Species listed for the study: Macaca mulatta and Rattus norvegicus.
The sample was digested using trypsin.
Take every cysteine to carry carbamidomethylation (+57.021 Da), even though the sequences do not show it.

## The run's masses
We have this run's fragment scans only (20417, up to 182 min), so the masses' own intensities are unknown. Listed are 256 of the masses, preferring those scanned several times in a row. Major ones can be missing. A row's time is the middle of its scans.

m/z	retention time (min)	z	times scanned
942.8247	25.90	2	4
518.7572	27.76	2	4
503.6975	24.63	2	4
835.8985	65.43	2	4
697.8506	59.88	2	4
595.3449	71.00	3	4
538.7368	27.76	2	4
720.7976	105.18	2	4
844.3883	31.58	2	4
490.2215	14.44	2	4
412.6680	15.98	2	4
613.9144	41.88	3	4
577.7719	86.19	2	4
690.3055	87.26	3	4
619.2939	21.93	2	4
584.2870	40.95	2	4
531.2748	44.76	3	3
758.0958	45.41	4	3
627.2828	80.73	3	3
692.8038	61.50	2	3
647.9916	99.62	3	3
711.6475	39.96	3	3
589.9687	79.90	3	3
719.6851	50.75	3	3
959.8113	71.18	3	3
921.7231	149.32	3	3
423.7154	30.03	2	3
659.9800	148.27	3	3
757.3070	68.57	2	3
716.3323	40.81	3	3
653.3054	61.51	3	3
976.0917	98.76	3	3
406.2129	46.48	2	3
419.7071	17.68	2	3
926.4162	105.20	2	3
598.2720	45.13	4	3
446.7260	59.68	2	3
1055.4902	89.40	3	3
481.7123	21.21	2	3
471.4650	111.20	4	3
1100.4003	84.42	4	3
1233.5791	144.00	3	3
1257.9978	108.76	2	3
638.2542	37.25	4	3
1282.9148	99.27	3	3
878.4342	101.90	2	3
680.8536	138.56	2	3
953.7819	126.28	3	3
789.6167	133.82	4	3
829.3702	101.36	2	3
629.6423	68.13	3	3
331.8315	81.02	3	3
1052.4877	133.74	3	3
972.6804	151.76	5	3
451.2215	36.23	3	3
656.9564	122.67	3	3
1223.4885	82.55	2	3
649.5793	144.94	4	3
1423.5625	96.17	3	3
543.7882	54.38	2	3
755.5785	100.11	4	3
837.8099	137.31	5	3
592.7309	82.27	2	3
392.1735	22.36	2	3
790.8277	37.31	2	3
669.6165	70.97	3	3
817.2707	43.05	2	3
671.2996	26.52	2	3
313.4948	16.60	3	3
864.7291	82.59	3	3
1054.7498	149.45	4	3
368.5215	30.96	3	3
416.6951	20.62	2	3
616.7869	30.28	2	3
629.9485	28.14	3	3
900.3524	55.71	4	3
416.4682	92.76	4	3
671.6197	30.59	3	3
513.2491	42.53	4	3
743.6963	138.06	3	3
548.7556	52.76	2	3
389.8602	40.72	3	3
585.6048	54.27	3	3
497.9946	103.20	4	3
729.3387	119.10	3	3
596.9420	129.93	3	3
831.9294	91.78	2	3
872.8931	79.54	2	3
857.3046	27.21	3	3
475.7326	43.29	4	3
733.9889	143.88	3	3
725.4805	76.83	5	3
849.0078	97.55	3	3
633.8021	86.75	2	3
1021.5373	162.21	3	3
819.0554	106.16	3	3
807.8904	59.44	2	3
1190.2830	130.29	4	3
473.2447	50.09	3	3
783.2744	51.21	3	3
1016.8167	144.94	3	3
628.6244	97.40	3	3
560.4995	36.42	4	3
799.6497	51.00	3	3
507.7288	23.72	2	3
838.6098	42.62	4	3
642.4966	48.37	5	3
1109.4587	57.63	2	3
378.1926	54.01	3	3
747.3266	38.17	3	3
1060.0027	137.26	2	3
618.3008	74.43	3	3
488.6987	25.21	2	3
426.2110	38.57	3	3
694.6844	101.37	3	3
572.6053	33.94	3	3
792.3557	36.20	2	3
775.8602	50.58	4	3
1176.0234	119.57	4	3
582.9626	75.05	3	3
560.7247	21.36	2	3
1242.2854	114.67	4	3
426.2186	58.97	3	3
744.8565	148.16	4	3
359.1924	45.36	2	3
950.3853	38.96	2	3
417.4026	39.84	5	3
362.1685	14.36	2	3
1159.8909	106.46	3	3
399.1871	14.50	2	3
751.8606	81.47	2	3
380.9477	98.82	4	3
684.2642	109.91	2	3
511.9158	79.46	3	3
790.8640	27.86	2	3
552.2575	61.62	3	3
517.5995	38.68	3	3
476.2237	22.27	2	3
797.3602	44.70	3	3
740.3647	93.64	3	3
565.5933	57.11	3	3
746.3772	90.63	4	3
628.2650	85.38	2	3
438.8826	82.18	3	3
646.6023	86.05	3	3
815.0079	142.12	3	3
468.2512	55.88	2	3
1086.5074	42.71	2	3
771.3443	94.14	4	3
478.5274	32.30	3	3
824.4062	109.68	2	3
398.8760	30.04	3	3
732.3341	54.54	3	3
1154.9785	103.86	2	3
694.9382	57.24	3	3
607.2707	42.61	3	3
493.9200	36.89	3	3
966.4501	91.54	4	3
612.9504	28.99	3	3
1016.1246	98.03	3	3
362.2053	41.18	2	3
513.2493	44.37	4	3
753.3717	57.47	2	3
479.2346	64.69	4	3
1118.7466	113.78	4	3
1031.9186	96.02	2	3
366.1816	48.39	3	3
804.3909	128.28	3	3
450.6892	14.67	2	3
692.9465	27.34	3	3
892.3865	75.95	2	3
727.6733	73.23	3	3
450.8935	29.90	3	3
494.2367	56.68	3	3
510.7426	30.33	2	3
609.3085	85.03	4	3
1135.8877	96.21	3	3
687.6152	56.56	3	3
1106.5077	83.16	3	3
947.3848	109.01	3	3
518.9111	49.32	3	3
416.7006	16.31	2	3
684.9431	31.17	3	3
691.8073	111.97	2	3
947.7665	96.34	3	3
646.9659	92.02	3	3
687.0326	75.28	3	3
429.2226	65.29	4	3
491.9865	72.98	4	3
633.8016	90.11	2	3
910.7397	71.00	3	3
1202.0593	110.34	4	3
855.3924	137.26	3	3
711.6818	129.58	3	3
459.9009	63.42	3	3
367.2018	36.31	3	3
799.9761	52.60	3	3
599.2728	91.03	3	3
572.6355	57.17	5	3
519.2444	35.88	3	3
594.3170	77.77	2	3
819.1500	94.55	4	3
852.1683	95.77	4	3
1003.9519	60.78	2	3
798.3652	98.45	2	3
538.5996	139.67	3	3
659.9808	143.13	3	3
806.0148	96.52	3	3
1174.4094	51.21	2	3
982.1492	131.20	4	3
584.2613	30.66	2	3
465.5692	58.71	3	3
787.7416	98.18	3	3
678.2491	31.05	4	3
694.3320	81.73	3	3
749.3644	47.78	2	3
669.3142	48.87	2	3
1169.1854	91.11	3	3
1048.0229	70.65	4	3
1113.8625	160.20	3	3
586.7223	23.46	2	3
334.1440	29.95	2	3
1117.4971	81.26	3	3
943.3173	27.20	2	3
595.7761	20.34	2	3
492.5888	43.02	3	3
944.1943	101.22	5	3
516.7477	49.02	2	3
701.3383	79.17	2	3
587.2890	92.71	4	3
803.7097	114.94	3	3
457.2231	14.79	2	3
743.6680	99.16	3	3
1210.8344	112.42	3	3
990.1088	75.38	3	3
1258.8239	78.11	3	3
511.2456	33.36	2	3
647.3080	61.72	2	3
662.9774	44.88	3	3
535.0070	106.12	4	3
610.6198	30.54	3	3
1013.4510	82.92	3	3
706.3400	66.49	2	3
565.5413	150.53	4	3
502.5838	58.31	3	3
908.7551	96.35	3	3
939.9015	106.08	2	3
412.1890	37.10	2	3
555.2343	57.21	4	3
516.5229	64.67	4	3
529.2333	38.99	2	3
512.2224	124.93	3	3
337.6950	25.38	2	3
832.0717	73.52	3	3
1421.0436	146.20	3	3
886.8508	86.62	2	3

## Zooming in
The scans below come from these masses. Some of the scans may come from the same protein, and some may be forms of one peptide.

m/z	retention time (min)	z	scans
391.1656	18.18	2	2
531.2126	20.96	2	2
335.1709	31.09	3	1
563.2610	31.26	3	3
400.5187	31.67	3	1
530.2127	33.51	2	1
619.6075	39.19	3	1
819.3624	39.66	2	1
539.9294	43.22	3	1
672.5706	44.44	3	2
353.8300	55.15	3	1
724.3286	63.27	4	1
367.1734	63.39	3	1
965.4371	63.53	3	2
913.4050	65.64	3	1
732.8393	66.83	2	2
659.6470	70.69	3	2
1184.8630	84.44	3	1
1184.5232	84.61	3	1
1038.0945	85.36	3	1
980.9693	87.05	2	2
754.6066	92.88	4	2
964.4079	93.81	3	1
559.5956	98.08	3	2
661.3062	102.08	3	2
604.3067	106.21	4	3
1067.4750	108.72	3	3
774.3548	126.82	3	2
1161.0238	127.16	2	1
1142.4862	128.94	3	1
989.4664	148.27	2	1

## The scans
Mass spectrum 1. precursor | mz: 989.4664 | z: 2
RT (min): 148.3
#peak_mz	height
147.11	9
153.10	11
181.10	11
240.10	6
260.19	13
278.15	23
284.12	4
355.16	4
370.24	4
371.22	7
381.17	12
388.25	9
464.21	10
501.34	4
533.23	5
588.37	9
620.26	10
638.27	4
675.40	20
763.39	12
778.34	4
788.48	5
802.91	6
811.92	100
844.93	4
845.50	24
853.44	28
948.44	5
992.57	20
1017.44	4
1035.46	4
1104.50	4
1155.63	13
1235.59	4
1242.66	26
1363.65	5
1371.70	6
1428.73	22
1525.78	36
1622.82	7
Matches:
1. SST(ph)PPGESYFGLSSLQLK - 75%
2. SS(ph)TPPGESYFGLSSLQLK - 15%
3. S(ph)STPPGESYFGLSSLQLK - 10%
Positional isomers that this scan does not fully resolve.
From: Serine/arginine repetitive matrix 2 (SRRM2, A0A1D5RIX1)
Labelled peaks (best match): y15++ (811.92); y14+ (1525.78); y16-H3PO4++ (853.44); y11+ (1242.66); y8+ (845.50); y13+ (1428.73); y9+ (992.57); y6+ (675.40); y2+ (260.19); y10+ (1155.63); y14++ (763.39); int. PPGE (381.17); y5+ (588.37); y3+ (388.25); y1+ (147.11); y15+ (1622.82); y3-NH3+ (371.22); y12+ (1371.70); y15-H2O++ (802.91); y7+ (788.48); y4+ (501.34); b4-H3PO4+ (355.16); int. PGE (284.12); y3-H2O+ (370.24); b7-H3PO4+ (638.27)

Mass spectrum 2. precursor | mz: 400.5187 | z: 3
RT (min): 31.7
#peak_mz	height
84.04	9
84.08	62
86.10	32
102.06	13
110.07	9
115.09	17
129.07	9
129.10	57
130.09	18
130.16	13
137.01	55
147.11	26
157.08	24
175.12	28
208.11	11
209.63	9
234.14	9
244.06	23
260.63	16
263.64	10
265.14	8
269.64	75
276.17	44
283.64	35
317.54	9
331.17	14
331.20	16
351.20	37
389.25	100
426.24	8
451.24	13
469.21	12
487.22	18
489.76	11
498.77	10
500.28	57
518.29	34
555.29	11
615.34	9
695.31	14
Matches:
1. SSRSS(ph)PELTR - 70%
2. SSRS(ph)SPELTR - 20%
Positional isomers that this scan does not fully resolve.
From: Serine/arginine repetitive matrix 2 (SRRM2, A0A1D5RIX1)
Labelled peaks (best match): y3+ (389.25); y4-H2O+ (500.28); y2+ (276.17); y4+ (518.29); imm(L/I) (86.10); y1+ (175.12); b3-H2O++ (157.08); b5-H3PO4+ (487.22); b3+ (331.17); imm(E) (102.06); imm(E-H2O) (84.04); y5+ (615.34)

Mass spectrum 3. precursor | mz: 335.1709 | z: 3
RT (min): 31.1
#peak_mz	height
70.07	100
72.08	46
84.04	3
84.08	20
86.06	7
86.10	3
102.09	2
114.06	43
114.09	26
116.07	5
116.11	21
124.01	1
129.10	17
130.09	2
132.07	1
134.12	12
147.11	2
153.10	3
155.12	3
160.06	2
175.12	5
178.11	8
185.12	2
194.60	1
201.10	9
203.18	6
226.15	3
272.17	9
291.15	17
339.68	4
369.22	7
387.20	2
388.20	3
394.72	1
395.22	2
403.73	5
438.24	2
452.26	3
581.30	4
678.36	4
Matches:
1. VKPET(ph)PPR - 99%
From: Serine/arginine repetitive matrix 2 (SRRM2, A0A1D5RIX1)
Labelled peaks: imm(P) (70.07); imm(V) (72.08); imm(K-NH3) (84.08); y5-H3PO4++ (291.15); y2+ (272.17); y3+ (369.22); y7-H3PO4++ (403.73); y1+ (175.12); y6-H3PO4+ (678.36); y6-H3PO4++ (339.68); y5-H3PO4+ (581.30); int. KP (226.15); y4-H3PO4+ (452.26); imm(E-H2O) (84.04); y3++ (185.12)

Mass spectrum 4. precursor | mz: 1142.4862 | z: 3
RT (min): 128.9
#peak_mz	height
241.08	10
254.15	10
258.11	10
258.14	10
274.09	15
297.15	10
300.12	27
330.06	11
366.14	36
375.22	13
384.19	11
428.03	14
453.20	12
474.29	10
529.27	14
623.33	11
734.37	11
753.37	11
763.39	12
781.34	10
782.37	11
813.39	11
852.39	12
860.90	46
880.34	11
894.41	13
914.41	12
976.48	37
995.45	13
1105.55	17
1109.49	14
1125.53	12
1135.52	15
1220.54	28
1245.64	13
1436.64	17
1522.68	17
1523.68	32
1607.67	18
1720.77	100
Matches:
1. SGAGSS(ph)PETKEQNS(ph)ALPTSSQDEELMEVVEK via the M+1 peak - 15%
2. SGAGS(ph)S(ph)PETKEQNSALPTSSQDEELMEVVEK via the M+1 peak - 10%
3. S(ph)GAGSS(ph)PETKEQNSALPTSSQDEELMEVVEK via the M+1 peak - 10%
4. SGAGS(ph)SPETKEQNS(ph)ALPTSSQDEELMEVVEK via the M+1 peak - 5%
5. other - 60%
Positional isomers that this scan does not fully resolve.
From: Serine/arginine repetitive matrix 2 (SRRM2, A0A1D5RIX1), if the peptide is right
Labelled peaks (best match): y15+ (1720.77); y15++ (860.90); y8+ (976.48); y13+ isotope (1523.68); y10+ (1220.54); y13+ (1522.68); y9+ (1105.55); p-H3PO4+++ (1109.49); y3+ (375.22); y15-NH3++ (852.39); y6+ (734.37); y4+ (474.29); y2-H2O+ (258.14)

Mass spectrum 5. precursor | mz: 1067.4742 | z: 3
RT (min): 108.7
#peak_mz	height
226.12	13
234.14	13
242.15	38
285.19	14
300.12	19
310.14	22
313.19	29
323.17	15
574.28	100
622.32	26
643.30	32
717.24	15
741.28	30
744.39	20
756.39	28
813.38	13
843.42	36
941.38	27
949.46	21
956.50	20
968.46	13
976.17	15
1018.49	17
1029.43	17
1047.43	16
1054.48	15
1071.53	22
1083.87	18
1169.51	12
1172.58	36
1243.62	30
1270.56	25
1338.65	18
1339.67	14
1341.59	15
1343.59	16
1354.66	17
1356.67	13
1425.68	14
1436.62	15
Matches:
1. AGLAPET(ph)PETPAGASETAQATDLSLS(ph)PGGESK - 90%
From: Proline rich transmembrane protein 2 (PRRT2, F6YBL7)
Labelled peaks: y6+ (574.28); b3+ (242.15); y12-H3PO4+ (1172.58); y9-H3PO4+ (843.42); y7-H3PO4+ (643.30); y7+ (741.28); y13-H3PO4+ (1243.62); b4+ (313.19); y8-H3PO4+ (756.39); b7-H3PO4+ (622.32); y12+ (1270.56); y11-H3PO4+ (1071.53); b10-H3PO4+ (949.46); y10-H3PO4+ (956.50); b10-H2O+ (1029.43); b10+ (1047.43); b14+ (1343.59); y10+ (1054.48); y13+ (1341.59); a4+ (285.19); int. PAG (226.12); y2+ (234.14); y11+ (1169.51)

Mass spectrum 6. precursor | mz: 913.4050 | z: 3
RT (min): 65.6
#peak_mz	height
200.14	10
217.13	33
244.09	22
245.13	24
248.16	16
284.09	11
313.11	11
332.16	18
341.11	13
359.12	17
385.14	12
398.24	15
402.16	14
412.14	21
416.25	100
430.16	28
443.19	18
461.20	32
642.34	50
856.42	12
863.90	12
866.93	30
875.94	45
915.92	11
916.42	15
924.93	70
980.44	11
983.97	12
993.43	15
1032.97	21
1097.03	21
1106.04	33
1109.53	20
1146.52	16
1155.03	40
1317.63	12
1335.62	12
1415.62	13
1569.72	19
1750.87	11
Matches:
1. GEGDAPFSEPGTTNTQRPSS(ph)PEPATK - 70%
2. GEGDAPFSEPGTTNTQRPS(ph)SPEPATK - 15%
3. other - 15%
Positional isomers that this scan does not fully resolve.
From: Serine/arginine repetitive matrix 2 (SRRM2, A0A1D5RIX1)
Labelled peaks (best match): y4+ (416.25); y17++ (924.93); y6+ (642.34); y17-H3PO4++ (875.94); y21++ (1155.03); y21-H3PO4++ (1106.04); int. PF-CO (217.13); int. PFSE (461.20); b5+ (430.16); int. PF (245.13); b3+ (244.09); y19++ (1032.97); b5-H2O+ (412.14); int. PFS (332.16); b4+ (359.12); y2+ (248.16); y21-NH3++ (1146.52); y17-H2O++ isotope (916.42); y9+ (993.43); y4-H2O+ (398.24); a5+ (402.16); b4-H2O+ (341.11); y19-H3PO4++ (983.97); y18-H2O++ (980.44); y17-H3PO4+ (1750.87); y17-H2O++ (915.92)

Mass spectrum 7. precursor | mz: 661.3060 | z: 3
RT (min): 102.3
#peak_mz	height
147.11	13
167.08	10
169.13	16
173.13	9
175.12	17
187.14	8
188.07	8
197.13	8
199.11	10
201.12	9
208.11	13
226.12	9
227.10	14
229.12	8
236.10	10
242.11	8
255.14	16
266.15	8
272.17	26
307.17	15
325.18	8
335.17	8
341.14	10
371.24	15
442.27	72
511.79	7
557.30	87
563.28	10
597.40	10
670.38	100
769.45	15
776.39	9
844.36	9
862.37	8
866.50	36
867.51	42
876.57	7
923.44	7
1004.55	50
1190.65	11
Matches:
1. AGMSSNQSVSS(ph)PVLDAVPR - 75%
2. AGMSSNQSVS(ph)SPVLDAVPR - 20%
Positional isomers that this scan does not fully resolve.
From: Serine/arginine repetitive matrix 2 (SRRM2, A0A1D5RIX1)
Labelled peaks (best match): y6+ (670.38); y5+ (557.30); y4+ (442.27); y8+ (866.50); y2+ (272.17); y1+ (175.12); int. PV-CO (169.13); y2-NH3+ (255.14); y7+ (769.45); y3+ (371.24); int. LD-CO (201.12); int. PV (197.13); b9+ (862.37); int. LD (229.12); y10-H3PO4++ (511.79)

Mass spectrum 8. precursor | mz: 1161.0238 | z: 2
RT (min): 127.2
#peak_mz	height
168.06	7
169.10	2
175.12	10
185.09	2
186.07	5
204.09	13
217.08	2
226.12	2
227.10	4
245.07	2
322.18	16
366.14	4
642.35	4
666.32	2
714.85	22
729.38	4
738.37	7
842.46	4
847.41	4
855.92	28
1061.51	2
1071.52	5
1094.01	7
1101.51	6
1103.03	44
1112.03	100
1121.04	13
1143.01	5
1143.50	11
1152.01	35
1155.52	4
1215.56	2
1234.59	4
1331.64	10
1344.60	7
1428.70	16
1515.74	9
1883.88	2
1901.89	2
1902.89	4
Matches:
1. ELSNS(ph)PLRENSFESSLEFR - 65%
2. ELS(ph)NSPLRENSFESSLEFR - 20%
Positional isomers that this scan does not fully resolve.
From: Serine/arginine repetitive matrix 2 (SRRM2, A0A1D5RIX1)
Labelled peaks (best match): p-H3PO4++ (1112.03); p-H2O++ (1152.01); y14++ (855.92); y2+ (322.18); y1+ (175.12); y6+ (738.37); y11+ (1344.60); y9+ (1101.51); y14-NH3++ (847.41); b17-H3PO4+ isotope (1902.89); int. ES (217.08); y10+ (1215.56); b17-H3PO4+ (1901.89)

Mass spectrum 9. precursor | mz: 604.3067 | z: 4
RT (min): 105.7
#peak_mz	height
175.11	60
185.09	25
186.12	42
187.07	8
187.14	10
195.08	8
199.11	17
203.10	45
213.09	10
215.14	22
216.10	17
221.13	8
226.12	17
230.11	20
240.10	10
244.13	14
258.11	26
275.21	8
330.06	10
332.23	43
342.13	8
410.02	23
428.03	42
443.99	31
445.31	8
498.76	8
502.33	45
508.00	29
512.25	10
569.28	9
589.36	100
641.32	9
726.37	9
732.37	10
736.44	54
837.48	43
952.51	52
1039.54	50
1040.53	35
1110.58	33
Matches:
1. TTQETIDKTASQASDTFSGIGKK - 99%
From: Adipose specific 2 (C10orf116, F7H4Y0)
Labelled peaks: y6+ (589.36); a2+ (175.11); y7+ (736.44); y9+ (952.51); y10+ (1039.54); y5+ (502.33); b2+ (203.10); y8+ (837.48); y3+ (332.23); int. GK (186.12); y11+ (1110.58); int. QE (258.11); b2-H2O+ (185.09); int. TI (215.14); int. TQ (230.11); int. SQ (216.10); int. DK (244.13); int. QE-H2O (240.10); int. TI-CO (187.14); y4+ (445.31); y2+ (275.21)

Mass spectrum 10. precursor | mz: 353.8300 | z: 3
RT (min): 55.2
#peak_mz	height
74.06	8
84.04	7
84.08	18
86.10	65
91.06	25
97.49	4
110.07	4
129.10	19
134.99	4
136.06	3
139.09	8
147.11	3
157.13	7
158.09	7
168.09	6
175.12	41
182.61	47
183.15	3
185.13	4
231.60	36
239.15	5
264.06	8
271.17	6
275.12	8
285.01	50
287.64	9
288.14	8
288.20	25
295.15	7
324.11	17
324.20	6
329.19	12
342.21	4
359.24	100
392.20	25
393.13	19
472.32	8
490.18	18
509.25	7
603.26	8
Matches:
1. S(ph)RS(ph)PLAIR - 99%
From: Serine/arginine repetitive matrix 2 (SRRM2, A0A1D5RIX1)
Labelled peaks: y3+ (359.24); imm(L/I) (86.10); y1+ (175.12); y2+ (288.20); b3-H3PO4+ (393.13); b4-H3PO4+ (490.18); b2+ (324.11); y4+ (472.32); b5-H3PO4+ (603.26); int. LA-CO (157.13); y1-NH3+ (158.09); y2-NH3+ (271.17); int. LA (185.13); y3-NH3+ (342.21)

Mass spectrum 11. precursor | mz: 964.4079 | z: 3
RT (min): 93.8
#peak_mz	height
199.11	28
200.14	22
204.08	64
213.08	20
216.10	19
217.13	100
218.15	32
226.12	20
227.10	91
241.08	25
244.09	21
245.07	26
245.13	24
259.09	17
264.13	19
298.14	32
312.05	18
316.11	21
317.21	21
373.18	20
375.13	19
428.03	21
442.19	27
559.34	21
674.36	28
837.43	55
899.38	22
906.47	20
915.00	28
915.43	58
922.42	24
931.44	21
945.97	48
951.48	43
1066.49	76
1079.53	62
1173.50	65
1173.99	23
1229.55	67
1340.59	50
Matches:
1. IMQDTEKDDNNNDEYDNYDELVAK - 90%
From: Myelin transcription factor 1 domain-containing protein (EGK_05021, G7NB77)
Labelled peaks: a2+ (217.13); y9+ (1066.49); y10+ (1229.55); y7+ (837.43); y11-H2O+ (1340.59); y2+ (218.15); y6+ (674.36); b2+ (245.13); y15-H2O++ (899.38); y2-H2O+ (200.14); y3+ (317.21); y5+ (559.34); b3+ (373.18); int. MQD (375.13)

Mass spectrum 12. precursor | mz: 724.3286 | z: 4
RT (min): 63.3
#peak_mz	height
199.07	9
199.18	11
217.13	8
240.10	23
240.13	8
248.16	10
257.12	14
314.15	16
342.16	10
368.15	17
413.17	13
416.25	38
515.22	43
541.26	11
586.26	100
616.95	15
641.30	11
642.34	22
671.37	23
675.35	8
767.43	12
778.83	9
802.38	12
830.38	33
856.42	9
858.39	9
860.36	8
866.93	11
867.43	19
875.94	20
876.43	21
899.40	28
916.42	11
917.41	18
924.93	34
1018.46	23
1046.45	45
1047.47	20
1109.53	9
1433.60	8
Matches:
1. RGEGDAPFSEPGTTNTQRPSS(ph)PEPATK - 60%
2. RGEGDAPFSEPGTTNTQRPS(ph)SPEPATK - 15%
3. RGEGDAPFSEPGTT(ph)NTQRPSSPEPATK - 5%
4. RGEGDAPFSEPGT(ph)TNTQRPSSPEPATK - 5%
5. other - 15%
Positional isomers that this scan does not fully resolve.
From: Serine/arginine repetitive matrix 2 (SRRM2, A0A1D5RIX1)
Labelled peaks (best match): b6+ (586.26); b10+ (1046.45); b5+ (515.22); y4+ (416.25); y17++ (924.93); b8+ (830.38); b9-H2O+ (899.40); a10+ (1018.46); y6+ (642.34); y17-H3PO4++ (875.94); b9+ (917.41); y17+++ (616.95); a8+ (802.38); b7++ (342.16); y2+ (248.16)

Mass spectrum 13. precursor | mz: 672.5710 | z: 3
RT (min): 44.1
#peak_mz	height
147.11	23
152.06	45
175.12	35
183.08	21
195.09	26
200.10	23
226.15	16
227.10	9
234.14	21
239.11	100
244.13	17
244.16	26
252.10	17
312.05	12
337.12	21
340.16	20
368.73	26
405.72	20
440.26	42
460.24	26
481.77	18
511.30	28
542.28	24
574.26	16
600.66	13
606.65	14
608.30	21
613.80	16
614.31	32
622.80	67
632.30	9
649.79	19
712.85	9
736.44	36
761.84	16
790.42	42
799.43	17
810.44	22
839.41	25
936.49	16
Matches:
1. AQS(ph)AS(ph)DS(ph)S(ph)PEPKAPAPR - 85%
2. other - 15%
From: Serine/arginine repetitive matrix 2 (SRRM2, A0A1D5RIX1)
Labelled peaks: y4+ (440.26); y7+ (736.44); y1+ (175.12); y5+ (511.30); y7++ (368.73); b2+ (200.10); b2-NH3+ (183.08); b4-H3PO4+ (340.16); y9++ (481.77)

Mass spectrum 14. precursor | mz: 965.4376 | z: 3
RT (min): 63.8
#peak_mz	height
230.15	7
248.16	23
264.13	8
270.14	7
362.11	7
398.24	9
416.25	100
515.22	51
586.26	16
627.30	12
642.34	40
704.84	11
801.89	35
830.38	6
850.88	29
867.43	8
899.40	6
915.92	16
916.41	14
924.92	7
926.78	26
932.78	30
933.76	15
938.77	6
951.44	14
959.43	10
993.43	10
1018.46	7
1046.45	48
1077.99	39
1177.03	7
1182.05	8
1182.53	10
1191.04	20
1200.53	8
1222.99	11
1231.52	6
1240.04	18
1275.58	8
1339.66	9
Matches:
1. RGEGDAPFSEPGTTNTQRPSS(ph)PEPATK - 85%
2. RGEGDAPFSEPGTTNTQRPS(ph)SPEPATK - 5%
Positional isomers that this scan does not fully resolve.
From: Serine/arginine repetitive matrix 2 (SRRM2, A0A1D5RIX1)
Labelled peaks (best match): y4+ (416.25); b5+ (515.22); b10+ (1046.45); y6+ (642.34); b21-H3PO4++ (1077.99); p-H3PO4+++ (932.78); y2+ (248.16); b23-H3PO4++ (1191.04); b23++ (1240.04); y17-H2O++ (915.92); b6+ (586.26); b18++ (951.44); y17-NH3++ (916.41); y9+ (993.43); p-H2O+++ (959.43); b12-H2O+ (1182.53); y4-H2O+ (398.24); b12+ (1200.53); y2-H2O+ (230.15); a10+ (1018.46); y17++ (924.92); int. PAT (270.14); b9-H2O+ (899.40); b23-NH3++ (1231.52); b8+ (830.38)

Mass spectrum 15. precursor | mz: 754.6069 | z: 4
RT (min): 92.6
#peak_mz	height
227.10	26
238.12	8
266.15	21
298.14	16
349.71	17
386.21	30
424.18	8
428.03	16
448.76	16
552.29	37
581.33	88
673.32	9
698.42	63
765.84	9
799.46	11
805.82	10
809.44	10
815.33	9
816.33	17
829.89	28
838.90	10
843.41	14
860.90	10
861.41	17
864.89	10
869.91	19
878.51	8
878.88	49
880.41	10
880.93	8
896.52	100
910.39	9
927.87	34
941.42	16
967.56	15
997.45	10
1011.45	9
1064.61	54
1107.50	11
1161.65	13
Matches:
1. SAARPS(ph)PS(ph)PERSSTGPEPPAPTPLLAER - 70%
2. SAARPS(ph)PSPERSS(ph)TGPEPPAPTPLLAER - 10%
3. SAARPS(ph)PSPERS(ph)STGPEPPAPTPLLAER - 5%
4. other - 15%
Positional isomers that this scan does not fully resolve.
From: Serine/arginine repetitive matrix 2 (SRRM2, A0A1D5RIX1)
Labelled peaks (best match): y8+ (896.52); y11++ (581.33); y6+ (698.42); y10+ (1064.61); b17-H3PO4++ (878.88); b6-H3PO4+ (552.29); b17++ (927.87); b4+ (386.21); int. PE (227.10); int. PPA (266.15); y6++ (349.71); b8-H3PO4+ (816.33); y8++ (448.76); y9+ (967.56); y11+ (1161.65); y7+ (799.46); b15-H2O++ (805.82); b20-H3PO4++ (1011.45); b15-H3PO4++ (765.84); y8-H2O+ (878.51)

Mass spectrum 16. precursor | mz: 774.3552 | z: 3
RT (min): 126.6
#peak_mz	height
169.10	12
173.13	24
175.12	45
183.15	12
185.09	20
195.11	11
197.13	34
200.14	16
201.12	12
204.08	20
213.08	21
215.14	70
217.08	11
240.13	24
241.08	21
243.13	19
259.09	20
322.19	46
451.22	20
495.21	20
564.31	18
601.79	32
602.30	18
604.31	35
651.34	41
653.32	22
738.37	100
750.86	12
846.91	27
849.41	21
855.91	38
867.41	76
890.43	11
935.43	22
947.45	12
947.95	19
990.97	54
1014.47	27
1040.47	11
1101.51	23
Matches:
1. ELSNS(ph)PLRENSFESSLEFR - 99%
From: Serine/arginine repetitive matrix 2 (SRRM2, A0A1D5RIX1)
Labelled peaks: y6+ (738.37); y7+ (867.41); a2+ (215.14); y17-H3PO4++ (990.97); y2+ (322.19); y1+ (175.12); y5+ (651.34); y14++ (855.91); y14-H2O++ (846.91); y8+ (1014.47); int. LS-CO (173.13); y9+ (1101.51); y7-H2O+ (849.41); y3+ (451.22); b2+ (243.13); y16-H3PO4++ isotope (947.95); y4+ (564.31); y12++ (750.86); int. LS (201.12); y16-H3PO4++ (947.45); int. ES (217.08); y15-H3PO4++ (890.43)

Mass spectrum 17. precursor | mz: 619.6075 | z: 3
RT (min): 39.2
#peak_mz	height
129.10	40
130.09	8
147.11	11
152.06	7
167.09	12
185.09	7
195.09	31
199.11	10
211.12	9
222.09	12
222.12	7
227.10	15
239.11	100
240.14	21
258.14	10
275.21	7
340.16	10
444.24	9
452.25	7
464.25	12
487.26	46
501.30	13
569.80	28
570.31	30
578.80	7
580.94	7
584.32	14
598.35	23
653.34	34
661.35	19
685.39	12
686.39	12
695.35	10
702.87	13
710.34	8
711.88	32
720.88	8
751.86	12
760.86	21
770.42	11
Matches:
1. THTTALTGRS(ph)PS(ph)PASGR - 40%
2. THTT(ph)ALTGRSPS(ph)PASGR - 40%
3. other - 20%
Positional isomers that this scan does not fully resolve.
From: Serine/arginine repetitive matrix 2 (SRRM2, A0A1D5RIX1), if the peptide is right
Labelled peaks (best match): b2+ (239.11); y5+ (487.26); y7-H3PO4+ (653.34); y15-H3PO4++ (760.86); b3+ (340.16); a2+ (211.12); y14-H3PO4++ (710.34)

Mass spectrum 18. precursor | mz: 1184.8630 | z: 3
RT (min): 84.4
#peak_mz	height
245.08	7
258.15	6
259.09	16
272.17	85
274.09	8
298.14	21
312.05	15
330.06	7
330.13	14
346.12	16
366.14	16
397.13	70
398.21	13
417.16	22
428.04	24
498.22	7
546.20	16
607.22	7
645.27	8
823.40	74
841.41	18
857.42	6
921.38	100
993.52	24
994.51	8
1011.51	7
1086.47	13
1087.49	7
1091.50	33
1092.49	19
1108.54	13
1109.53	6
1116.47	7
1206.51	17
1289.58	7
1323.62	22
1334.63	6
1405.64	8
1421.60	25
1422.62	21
Matches:
1. VSEEAESQQQWDTAKGEQVSQN(deam)GLPAEQGS(ph)PR via the M+1 peak - 90%
From: Spectrin beta chain (SPTBN1, I0FIZ4)
Labelled peaks: y8+ (921.38); y2+ (272.17); y8-H3PO4+ (823.40); y13+ (1421.60); y10-H3PO4+ (993.52); y13-H3PO4+ (1323.62); int. SEEA (417.16); b3-H2O+ (298.14); y11+ (1206.51); int. EE (259.09); int. SEE (346.12); int. EEA (330.13); y4-H3PO4+ (398.21); y11-H3PO4+ (1108.54); b6+ (645.27); b10+ (1116.47); b5-H2O+ (498.22); y5-NH3+ (607.22)

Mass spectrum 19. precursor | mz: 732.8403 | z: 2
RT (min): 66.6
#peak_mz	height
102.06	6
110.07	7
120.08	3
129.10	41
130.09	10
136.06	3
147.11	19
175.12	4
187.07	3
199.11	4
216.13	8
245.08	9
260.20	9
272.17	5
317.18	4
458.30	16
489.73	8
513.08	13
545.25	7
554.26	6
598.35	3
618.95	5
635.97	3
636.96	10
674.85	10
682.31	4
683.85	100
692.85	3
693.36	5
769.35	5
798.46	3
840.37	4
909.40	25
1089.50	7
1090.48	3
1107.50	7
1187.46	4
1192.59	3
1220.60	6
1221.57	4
Matches:
1. (pyro)-QDRGELSAS(ph)PTLK - 99%
From: Serine/arginine repetitive matrix 2 (SRRM2, A0A1D5RIX1)
Labelled peaks: p-H3PO4++ (683.85); y1-H2O+ (129.10); b9-H3PO4+ (909.40); y1+ (147.11); y4+ (458.30); y1-NH3+ (130.09); y2+ (260.20); b11-H3PO4+ (1107.50); b11-H3PO4++ (554.26); imm(E) (102.06); b7+ (769.35); b6+ (682.31); int. PT (199.11); b11-H2O+ (1187.46); y6-H3PO4+ (598.35); y8-H3PO4+ (798.46); int. GE (187.07)

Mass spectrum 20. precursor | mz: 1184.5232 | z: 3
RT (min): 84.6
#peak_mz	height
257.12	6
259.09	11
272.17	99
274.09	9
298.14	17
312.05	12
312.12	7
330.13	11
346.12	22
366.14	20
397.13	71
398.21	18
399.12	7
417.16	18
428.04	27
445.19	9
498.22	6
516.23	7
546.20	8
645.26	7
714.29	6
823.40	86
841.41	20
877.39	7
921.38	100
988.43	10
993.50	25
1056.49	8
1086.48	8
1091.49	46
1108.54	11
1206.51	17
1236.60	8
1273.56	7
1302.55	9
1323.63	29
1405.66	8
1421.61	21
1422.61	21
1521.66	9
Matches:
1. VSEEAESQQQWDTAKGEQVSQN(deam)GLPAEQGS(ph)PR - 90%
From: Spectrin beta chain (SPTBN1, I0FIZ4)
Labelled peaks: y8+ (921.38); y2+ (272.17); y8-H3PO4+ (823.40); y10+ (1091.49); y13-H3PO4+ (1323.63); y10-H3PO4+ (993.50); int. SEE (346.12); y13+ isotope (1422.61); y13+ (1421.61); y4-H3PO4+ (398.21); int. SEEA (417.16); y11+ (1206.51); b3-H2O+ (298.14); int. EEA (330.13); int. EE (259.09); y11-H3PO4+ (1108.54); b9+ (988.43); b4+ (445.19); b11+ (1302.55); y12-H3PO4+ (1236.60); y23-H2O++ (1273.56); b5+ (516.23); b6+ (645.26); int. EEA-H2O (312.12); b7-H2O+ (714.29); int. QQ (257.12); b5-H2O+ (498.22)

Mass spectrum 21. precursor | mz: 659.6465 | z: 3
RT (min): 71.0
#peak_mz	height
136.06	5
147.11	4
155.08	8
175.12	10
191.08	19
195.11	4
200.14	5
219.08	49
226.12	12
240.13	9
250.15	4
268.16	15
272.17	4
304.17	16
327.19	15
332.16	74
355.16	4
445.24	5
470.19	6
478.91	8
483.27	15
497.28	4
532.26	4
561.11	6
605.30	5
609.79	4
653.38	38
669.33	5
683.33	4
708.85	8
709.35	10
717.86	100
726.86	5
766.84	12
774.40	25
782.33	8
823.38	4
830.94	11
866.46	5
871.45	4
Matches:
1. M(ox)ALLPQEDATAS(ph)PPRQR - 85%
2. M(ox)ALLPQEDAT(ph)ASPPRQR - 15%
Positional isomers that this scan does not fully resolve.
From: Serine/arginine repetitive matrix 2 (SRRM2, A0A1D5RIX1)
Labelled peaks (best match): y13-H3PO4++ (717.86); b3+ (332.16); b2+ (219.08); y5+ (653.38); y14-H3PO4++ (774.40); a2+ (191.08); a3+ (304.17); y5++ (327.19); b3-CH4SO+ (268.16); y9-H3PO4++ (483.27); y13++ (766.84); int. PQ (226.12); y15-H3PO4++ (830.94); y1+ (175.12); b2-CH4SO+ (155.08); int. PQED (470.19); y11-H3PO4++ (605.30); y16-H3PO4++ (866.46); b4+ (445.24); y12-H3PO4++ (669.33); y14++ (823.38); int. PQE (355.16); y9++ (532.26); int. PP (195.11)

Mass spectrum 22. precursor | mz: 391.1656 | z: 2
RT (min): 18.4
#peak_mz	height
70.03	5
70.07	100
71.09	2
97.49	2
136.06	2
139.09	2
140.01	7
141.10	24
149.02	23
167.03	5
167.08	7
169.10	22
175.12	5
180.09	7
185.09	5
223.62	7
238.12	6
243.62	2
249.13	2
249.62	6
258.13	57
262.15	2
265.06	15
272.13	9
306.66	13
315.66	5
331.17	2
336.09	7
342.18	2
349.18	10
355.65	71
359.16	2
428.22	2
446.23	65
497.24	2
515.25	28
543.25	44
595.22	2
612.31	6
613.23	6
Matches:
1. APS(ph)PSSR - 99%
From: Serine/arginine repetitive matrix 2 (SRRM2, A0A1D5RIX1)
Labelled peaks: imm(P) (70.07); y6++ (355.65); y4+ (446.23); y5-H3PO4++ (258.13); y5-H3PO4+ (515.25); a2+ (141.10); b2+ (169.10); int. PS(ph) (265.06); y6-H3PO4++ (306.66); y3+ (349.18); int. PS-H2O (167.08); b3+ (336.09); y4++ (223.62); y6-H3PO4+ (612.31); b3-H3PO4+ (238.12); y5+ (613.23); y1+ (175.12); int. PS (185.09); y4-H2O+ (428.22); p-H3PO4++ (342.18); y3-H2O+ (331.17); y2+ (262.15); y5-H2O+ (595.22)

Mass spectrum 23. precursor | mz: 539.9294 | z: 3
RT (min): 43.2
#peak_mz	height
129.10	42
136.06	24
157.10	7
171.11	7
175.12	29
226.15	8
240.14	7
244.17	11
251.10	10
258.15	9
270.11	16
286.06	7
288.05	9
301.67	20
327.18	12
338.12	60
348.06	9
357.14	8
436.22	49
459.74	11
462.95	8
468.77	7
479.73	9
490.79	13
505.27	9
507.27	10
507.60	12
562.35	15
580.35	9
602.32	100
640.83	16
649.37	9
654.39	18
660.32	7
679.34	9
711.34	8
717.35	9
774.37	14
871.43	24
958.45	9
Matches:
1. SPSVQIDSGSSVPSDR - 90%
From: Testis expressed 55 (TEX55, F7HPA8)
Labelled peaks: y1+ (175.12); b9+ (871.43); y14++ (717.35); b10+ (958.45); y6+ (660.32); a2+ (157.10)

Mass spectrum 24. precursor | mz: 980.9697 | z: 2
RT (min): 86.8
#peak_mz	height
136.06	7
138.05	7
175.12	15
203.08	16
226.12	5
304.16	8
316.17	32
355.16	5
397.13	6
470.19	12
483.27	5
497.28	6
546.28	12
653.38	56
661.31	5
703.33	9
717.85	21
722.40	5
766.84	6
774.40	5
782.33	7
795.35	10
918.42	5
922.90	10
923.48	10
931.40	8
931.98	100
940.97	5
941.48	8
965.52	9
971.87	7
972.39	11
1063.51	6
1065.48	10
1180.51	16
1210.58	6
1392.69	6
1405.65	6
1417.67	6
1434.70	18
Against scan 21, the neutral mass is about 15.99 Da lighter. The peaks in common include scan 21's y1+, y5+ and y13++. Shifted by that mass: scan 21's b2+ to 203.08, b3+ to 316.17.
Matches:
1. MALLPQEDATAS(ph)PPRQR - 90%
From: Serine/arginine repetitive matrix 2 (SRRM2, A0A1D5RIX1)
Labelled peaks: p-H3PO4++ (931.98); y5+ (653.38); b3+ (316.17); y13-H3PO4++ (717.85); y13-H3PO4+ (1434.70); b2+ (203.08); y1+ (175.12); int. PQED (470.19); y9-H3PO4+ (965.52); y13++ (766.84); b12-H3PO4+ (1210.58); y9+ (1063.51); y9-H3PO4++ (483.27); y6-H3PO4+ (722.40); int. PQE (355.16); int. PQ (226.12); y14-H3PO4++ (774.40)

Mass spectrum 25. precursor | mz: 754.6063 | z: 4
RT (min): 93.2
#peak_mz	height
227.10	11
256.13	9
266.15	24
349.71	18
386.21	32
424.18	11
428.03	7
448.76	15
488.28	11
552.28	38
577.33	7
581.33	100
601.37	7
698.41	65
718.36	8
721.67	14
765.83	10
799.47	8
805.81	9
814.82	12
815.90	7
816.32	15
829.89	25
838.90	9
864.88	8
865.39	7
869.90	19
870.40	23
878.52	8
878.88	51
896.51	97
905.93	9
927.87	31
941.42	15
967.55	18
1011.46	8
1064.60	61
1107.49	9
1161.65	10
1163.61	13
Matches:
1. SAARPS(ph)PS(ph)PERSSTGPEPPAPTPLLAER - 70%
2. SAARPS(ph)PSPERSS(ph)TGPEPPAPTPLLAER - 10%
3. SAARPS(ph)PSPERS(ph)STGPEPPAPTPLLAER - 5%
4. other - 15%
Positional isomers that this scan does not fully resolve.
From: Serine/arginine repetitive matrix 2 (SRRM2, A0A1D5RIX1)
Labelled peaks (best match): y11++ (581.33); y8+ (896.51); y6+ (698.41); y10+ (1064.60); b17-H3PO4++ (878.88); b6-H3PO4+ (552.28); b4+ (386.21); b17++ (927.87); int. PPA (266.15); y9+ (967.55); y6++ (349.71); y8++ (448.76); b15++ (814.82); y4+ (488.28); int. PE (227.10); b15-H3PO4++ (765.83); y11+ (1161.65); b15-H2O++ (805.81); int. TGP (256.13); b20-H3PO4++ (1011.46); int. PAPTPL (577.33); y5+ (601.37)

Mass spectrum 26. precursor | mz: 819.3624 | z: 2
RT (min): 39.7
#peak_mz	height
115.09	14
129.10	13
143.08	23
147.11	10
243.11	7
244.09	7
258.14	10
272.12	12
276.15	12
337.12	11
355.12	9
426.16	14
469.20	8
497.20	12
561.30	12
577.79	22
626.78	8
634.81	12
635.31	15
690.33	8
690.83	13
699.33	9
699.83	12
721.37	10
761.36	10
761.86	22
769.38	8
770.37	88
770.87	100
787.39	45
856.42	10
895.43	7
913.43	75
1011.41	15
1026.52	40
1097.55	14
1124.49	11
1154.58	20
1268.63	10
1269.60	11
Matches:
1. AAENGALGS(ph)PEREEK - 99%
From: non-specific serine/threonine protein kinase (LMTK3, F6ZF93)
Labelled peaks: p-H3PO4++ isotope (770.87); p-H3PO4++ (770.37); y8-H3PO4+ (913.43); y6+ (787.39); y9-H3PO4+ (1026.52); b2+ (143.08); y11-H3PO4++ (577.79); y11-H3PO4+ (1154.58); y8+ (1011.41); b5-NH3+ (426.16); y10-H3PO4+ (1097.55); a2+ (115.09); y1-H2O+ (129.10); y2+ (276.15); y13-H3PO4++ isotope (699.83); b6-NH3+ (497.20); y4+ (561.30); b3+ (272.12); y12-H3PO4++ (634.81); y9+ (1124.49); y7-H3PO4+ (856.42); y1+ (147.11); y2-H2O+ (258.14); y12-H3PO4+ (1268.63); y13-H3PO4++ (699.33); y11++ (626.78); y6-H2O+ (769.38); int. NGA (243.11); int. EN (244.09)

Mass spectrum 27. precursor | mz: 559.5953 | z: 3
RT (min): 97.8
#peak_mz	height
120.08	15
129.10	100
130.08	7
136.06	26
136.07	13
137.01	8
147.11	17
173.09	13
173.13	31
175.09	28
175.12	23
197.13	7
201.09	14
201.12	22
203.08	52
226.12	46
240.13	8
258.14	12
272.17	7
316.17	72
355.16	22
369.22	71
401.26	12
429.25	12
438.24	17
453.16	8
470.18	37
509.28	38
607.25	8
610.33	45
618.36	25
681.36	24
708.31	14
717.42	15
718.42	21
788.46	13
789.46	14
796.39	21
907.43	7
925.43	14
Against scan 24, this peptide measures about 284.16 Da lighter. Recurring here: that scan's b2+, b3+ and y1+. Shifted by that mass: that scan's y5+ to 369.22 (y3+ here).
Matches:
1. MALLPQEDATAS(ph)PPR - 99%
From: Serine/arginine repetitive matrix 2 (SRRM2, A0A1D5RIX1)
Labelled peaks: b3+ (316.17); y3+ (369.22); b2+ (203.08); int. PQ (226.12); y6-H3PO4+ (610.33); y5-H3PO4+ (509.28); int. PQED (470.18); a2+ (175.09); y7-H3PO4+ (681.36); y1+ (175.12); int. PQE (355.16); y8-H3PO4+ (796.39); y4-H3PO4+ (438.24); y6+ (708.31); y9-H3PO4+ (925.43); int. AT (173.09); a4+ (401.26); b4+ (429.25); y5+ (607.25); y2+ (272.17)

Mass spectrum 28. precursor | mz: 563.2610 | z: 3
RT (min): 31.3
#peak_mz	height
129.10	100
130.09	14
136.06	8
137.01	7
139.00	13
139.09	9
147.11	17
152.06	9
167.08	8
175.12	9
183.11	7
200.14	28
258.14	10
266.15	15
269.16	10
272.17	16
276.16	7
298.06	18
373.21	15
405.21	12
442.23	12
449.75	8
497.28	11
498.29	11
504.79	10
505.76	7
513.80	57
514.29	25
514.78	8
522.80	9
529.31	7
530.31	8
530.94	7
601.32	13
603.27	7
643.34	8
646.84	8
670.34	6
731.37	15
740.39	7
Matches:
1. KEDAYPEESRSYGR via the M+1 peak - 55%
2. DNPRTSCAQRDDPR - 10%
3. other - 35%
More than one sequence is compatible with the scan.
From: Zinc finger CCCH-type containing 13 (ZC3H13, F7HQZ5), if the peptide is right
Labelled peaks (best match): b2+ (258.14); y1+ (175.12); b10++ (603.27)

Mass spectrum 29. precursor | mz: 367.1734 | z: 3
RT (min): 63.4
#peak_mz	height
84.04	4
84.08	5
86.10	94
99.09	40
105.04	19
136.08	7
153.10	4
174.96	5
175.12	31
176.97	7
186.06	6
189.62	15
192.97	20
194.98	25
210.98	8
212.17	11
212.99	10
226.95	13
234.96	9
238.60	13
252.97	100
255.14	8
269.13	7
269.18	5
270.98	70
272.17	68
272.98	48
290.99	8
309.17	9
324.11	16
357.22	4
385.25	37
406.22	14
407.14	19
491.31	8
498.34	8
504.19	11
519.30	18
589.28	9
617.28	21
Matches:
1. S(ph)RT(ph)PLLPR - 99%
From: Serine/arginine repetitive matrix 2 (SRRM2, A0A1D5RIX1)
Labelled peaks: imm(L/I) (86.10); y2+ (272.17); y3+ (385.25); y1+ (175.12); b5-H3PO4+ (617.28); b3-H3PO4+ (407.14); b2+ (324.11); b4-H3PO4+ (504.19); y2-NH3+ (255.14); y4+ (498.34)

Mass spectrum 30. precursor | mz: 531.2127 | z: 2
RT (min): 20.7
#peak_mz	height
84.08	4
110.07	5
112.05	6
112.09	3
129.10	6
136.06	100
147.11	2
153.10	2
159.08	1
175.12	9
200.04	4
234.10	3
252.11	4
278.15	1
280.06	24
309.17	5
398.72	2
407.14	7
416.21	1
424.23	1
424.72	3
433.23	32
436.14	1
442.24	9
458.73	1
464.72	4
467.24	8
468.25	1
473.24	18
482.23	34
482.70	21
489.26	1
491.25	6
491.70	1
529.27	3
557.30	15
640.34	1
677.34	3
Matches: unassigned

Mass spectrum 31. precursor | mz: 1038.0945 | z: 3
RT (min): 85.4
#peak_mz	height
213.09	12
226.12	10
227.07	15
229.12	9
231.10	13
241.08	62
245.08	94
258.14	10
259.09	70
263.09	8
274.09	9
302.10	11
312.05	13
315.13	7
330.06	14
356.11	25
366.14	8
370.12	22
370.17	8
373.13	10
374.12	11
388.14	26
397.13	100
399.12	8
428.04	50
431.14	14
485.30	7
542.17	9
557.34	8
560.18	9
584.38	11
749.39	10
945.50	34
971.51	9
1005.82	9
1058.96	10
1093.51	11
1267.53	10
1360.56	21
Matches:
1. EEEEEEEDEDDDSSLYTSSLAM(ox)KVCR via the M+1 peak - 40%
2. GSRAKPVVSDDDSDEEQEEDRSGSGSEED via the M+1 peak - 20%
3. other - 40%
More than one sequence is compatible with the scan.
From: Phosphatase and actin regulator (PHACTR1, A0A1D5QDG8), if the peptide is right
Labelled peaks (best match): b2+ (259.09); b2-H2O+ (241.08); b3+ (388.14); int. EED-H2O (356.11); b3-H2O+ (370.12); a2+ (231.10); int. EED (374.12)

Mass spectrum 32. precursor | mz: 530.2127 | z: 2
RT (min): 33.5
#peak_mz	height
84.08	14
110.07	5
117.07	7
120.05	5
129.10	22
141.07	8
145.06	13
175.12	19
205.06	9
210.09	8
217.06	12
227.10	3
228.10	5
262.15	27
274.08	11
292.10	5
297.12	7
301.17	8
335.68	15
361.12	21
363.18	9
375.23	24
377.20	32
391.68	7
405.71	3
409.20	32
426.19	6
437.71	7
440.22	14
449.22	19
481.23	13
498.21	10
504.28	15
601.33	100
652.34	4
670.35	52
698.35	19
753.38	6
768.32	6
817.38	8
Matches:
1. SGM(ox)S(ph)PELSR - 99%
From: Serine/arginine repetitive matrix 2 (SRRM2, A0A1D5RIX1)
Labelled peaks: y5+ (601.33); y6-H3PO4+ (670.35); y7-H3PO4++ (409.20); y2+ (262.15); y3+ (375.23); b4-H3PO4+ (361.12); y1+ (175.12); y6-H3PO4++ (335.68); y4+ (504.28); p-H3PO4++ (481.23); b2+ (145.06); b3-H2O+ (274.08); p-CH4SO++ (498.21); int. GM(ox) (205.06); y7-H3PO4+ (817.38); y5++ (301.17); a2+ (117.07); y8-H3PO4++ (437.71); y6+ (768.32); b3+ (292.10); b3-CH4SO+ (228.10); int. PE (227.10)

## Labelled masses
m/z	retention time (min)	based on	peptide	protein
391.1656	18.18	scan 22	APS(ph)PSSR	SRRM2
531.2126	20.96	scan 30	unlabelled	-
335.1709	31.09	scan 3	VKPET(ph)PPR	SRRM2
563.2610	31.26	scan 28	KEDAYPEESRSYGR via the M+1 peak (uncertain)	ZC3H13, if the peptide is right
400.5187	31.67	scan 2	SSRSS(ph)PELTR (site uncertain)	SRRM2
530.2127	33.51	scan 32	SGM(ox)S(ph)PELSR	SRRM2
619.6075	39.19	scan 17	THTTALTGRS(ph)PS(ph)PASGR (only a guess)	SRRM2, if the peptide is right
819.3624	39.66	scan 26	AAENGALGS(ph)PEREEK	LMTK3
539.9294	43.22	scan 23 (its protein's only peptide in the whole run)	SPSVQIDSGSSVPSDR	TEX55 (rests on one peptide)
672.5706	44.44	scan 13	AQS(ph)AS(ph)DS(ph)S(ph)PEPKAPAPR	SRRM2
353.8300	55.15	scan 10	S(ph)RS(ph)PLAIR	SRRM2
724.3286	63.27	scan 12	RGEGDAPFSEPGTTNTQRPSS(ph)PEPATK (site uncertain)	SRRM2
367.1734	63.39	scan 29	S(ph)RT(ph)PLLPR	SRRM2
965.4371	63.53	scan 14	RGEGDAPFSEPGTTNTQRPSS(ph)PEPATK (site uncertain)	SRRM2
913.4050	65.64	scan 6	GEGDAPFSEPGTTNTQRPSS(ph)PEPATK (site uncertain)	SRRM2
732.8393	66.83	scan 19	(pyro)-QDRGELSAS(ph)PTLK	SRRM2
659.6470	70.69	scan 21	M(ox)ALLPQEDATAS(ph)PPRQR (site uncertain)	SRRM2
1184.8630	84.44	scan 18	VSEEAESQQQWDTAKGEQVSQN(deam)GLPAEQGS(ph)PR via the M+1 peak	SPTBN1
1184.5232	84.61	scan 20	VSEEAESQQQWDTAKGEQVSQN(deam)GLPAEQGS(ph)PR	SPTBN1
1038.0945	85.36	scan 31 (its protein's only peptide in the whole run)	EEEEEEEDEDDDSSLYTSSLAM(ox)KVCR via the M+1 peak (only a guess)	PHACTR1, if the peptide is right (rests on one peptide)
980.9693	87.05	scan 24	MALLPQEDATAS(ph)PPRQR	SRRM2
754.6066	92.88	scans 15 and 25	SAARPS(ph)PS(ph)PERSSTGPEPPAPTPLLAER (site uncertain)	SRRM2
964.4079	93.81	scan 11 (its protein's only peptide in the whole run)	IMQDTEKDDNNNDEYDNYDELVAK	Myelin transcription factor 1 domain-containing protein (G7NB77) (rests on one peptide)
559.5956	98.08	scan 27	MALLPQEDATAS(ph)PPR	SRRM2
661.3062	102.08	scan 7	AGMSSNQSVSS(ph)PVLDAVPR (site uncertain)	SRRM2
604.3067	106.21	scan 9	TTQETIDKTASQASDTFSGIGKK	C10orf116
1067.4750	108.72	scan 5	AGLAPET(ph)PETPAGASETAQATDLSLS(ph)PGGESK	PRRT2
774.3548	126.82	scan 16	ELSNS(ph)PLRENSFESSLEFR	SRRM2
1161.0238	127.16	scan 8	ELSNS(ph)PLRENSFESSLEFR (site uncertain)	SRRM2
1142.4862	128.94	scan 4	SGAGSS(ph)PETKEQNS(ph)ALPTSSQDEELMEVVEK via the M+1 peak (only a guess)	SRRM2, if the peptide is right
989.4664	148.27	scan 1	SST(ph)PPGESYFGLSSLQLK (site uncertain)	SRRM2

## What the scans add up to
- Scans 1, 2, 3, 6, 7, 8, 10, 12, 13, 14, 15, 16, 19, 21, 22, 24, 25, 27, 29 and 32: 16 peptides of Serine/arginine repetitive matrix 2 (SRRM2, A0A1D5RIX1). These scans cover residues 303-329, 346-373, 979-986, 1041-1058, 1116-1137, 1168-1184, 1316-1334, 1394-1412, 1614-1630, 1690-1699, 2032-2039, 2044-2051 and 2424-2430 of its 2752 residues. Scans 4 and 17 may belong here too.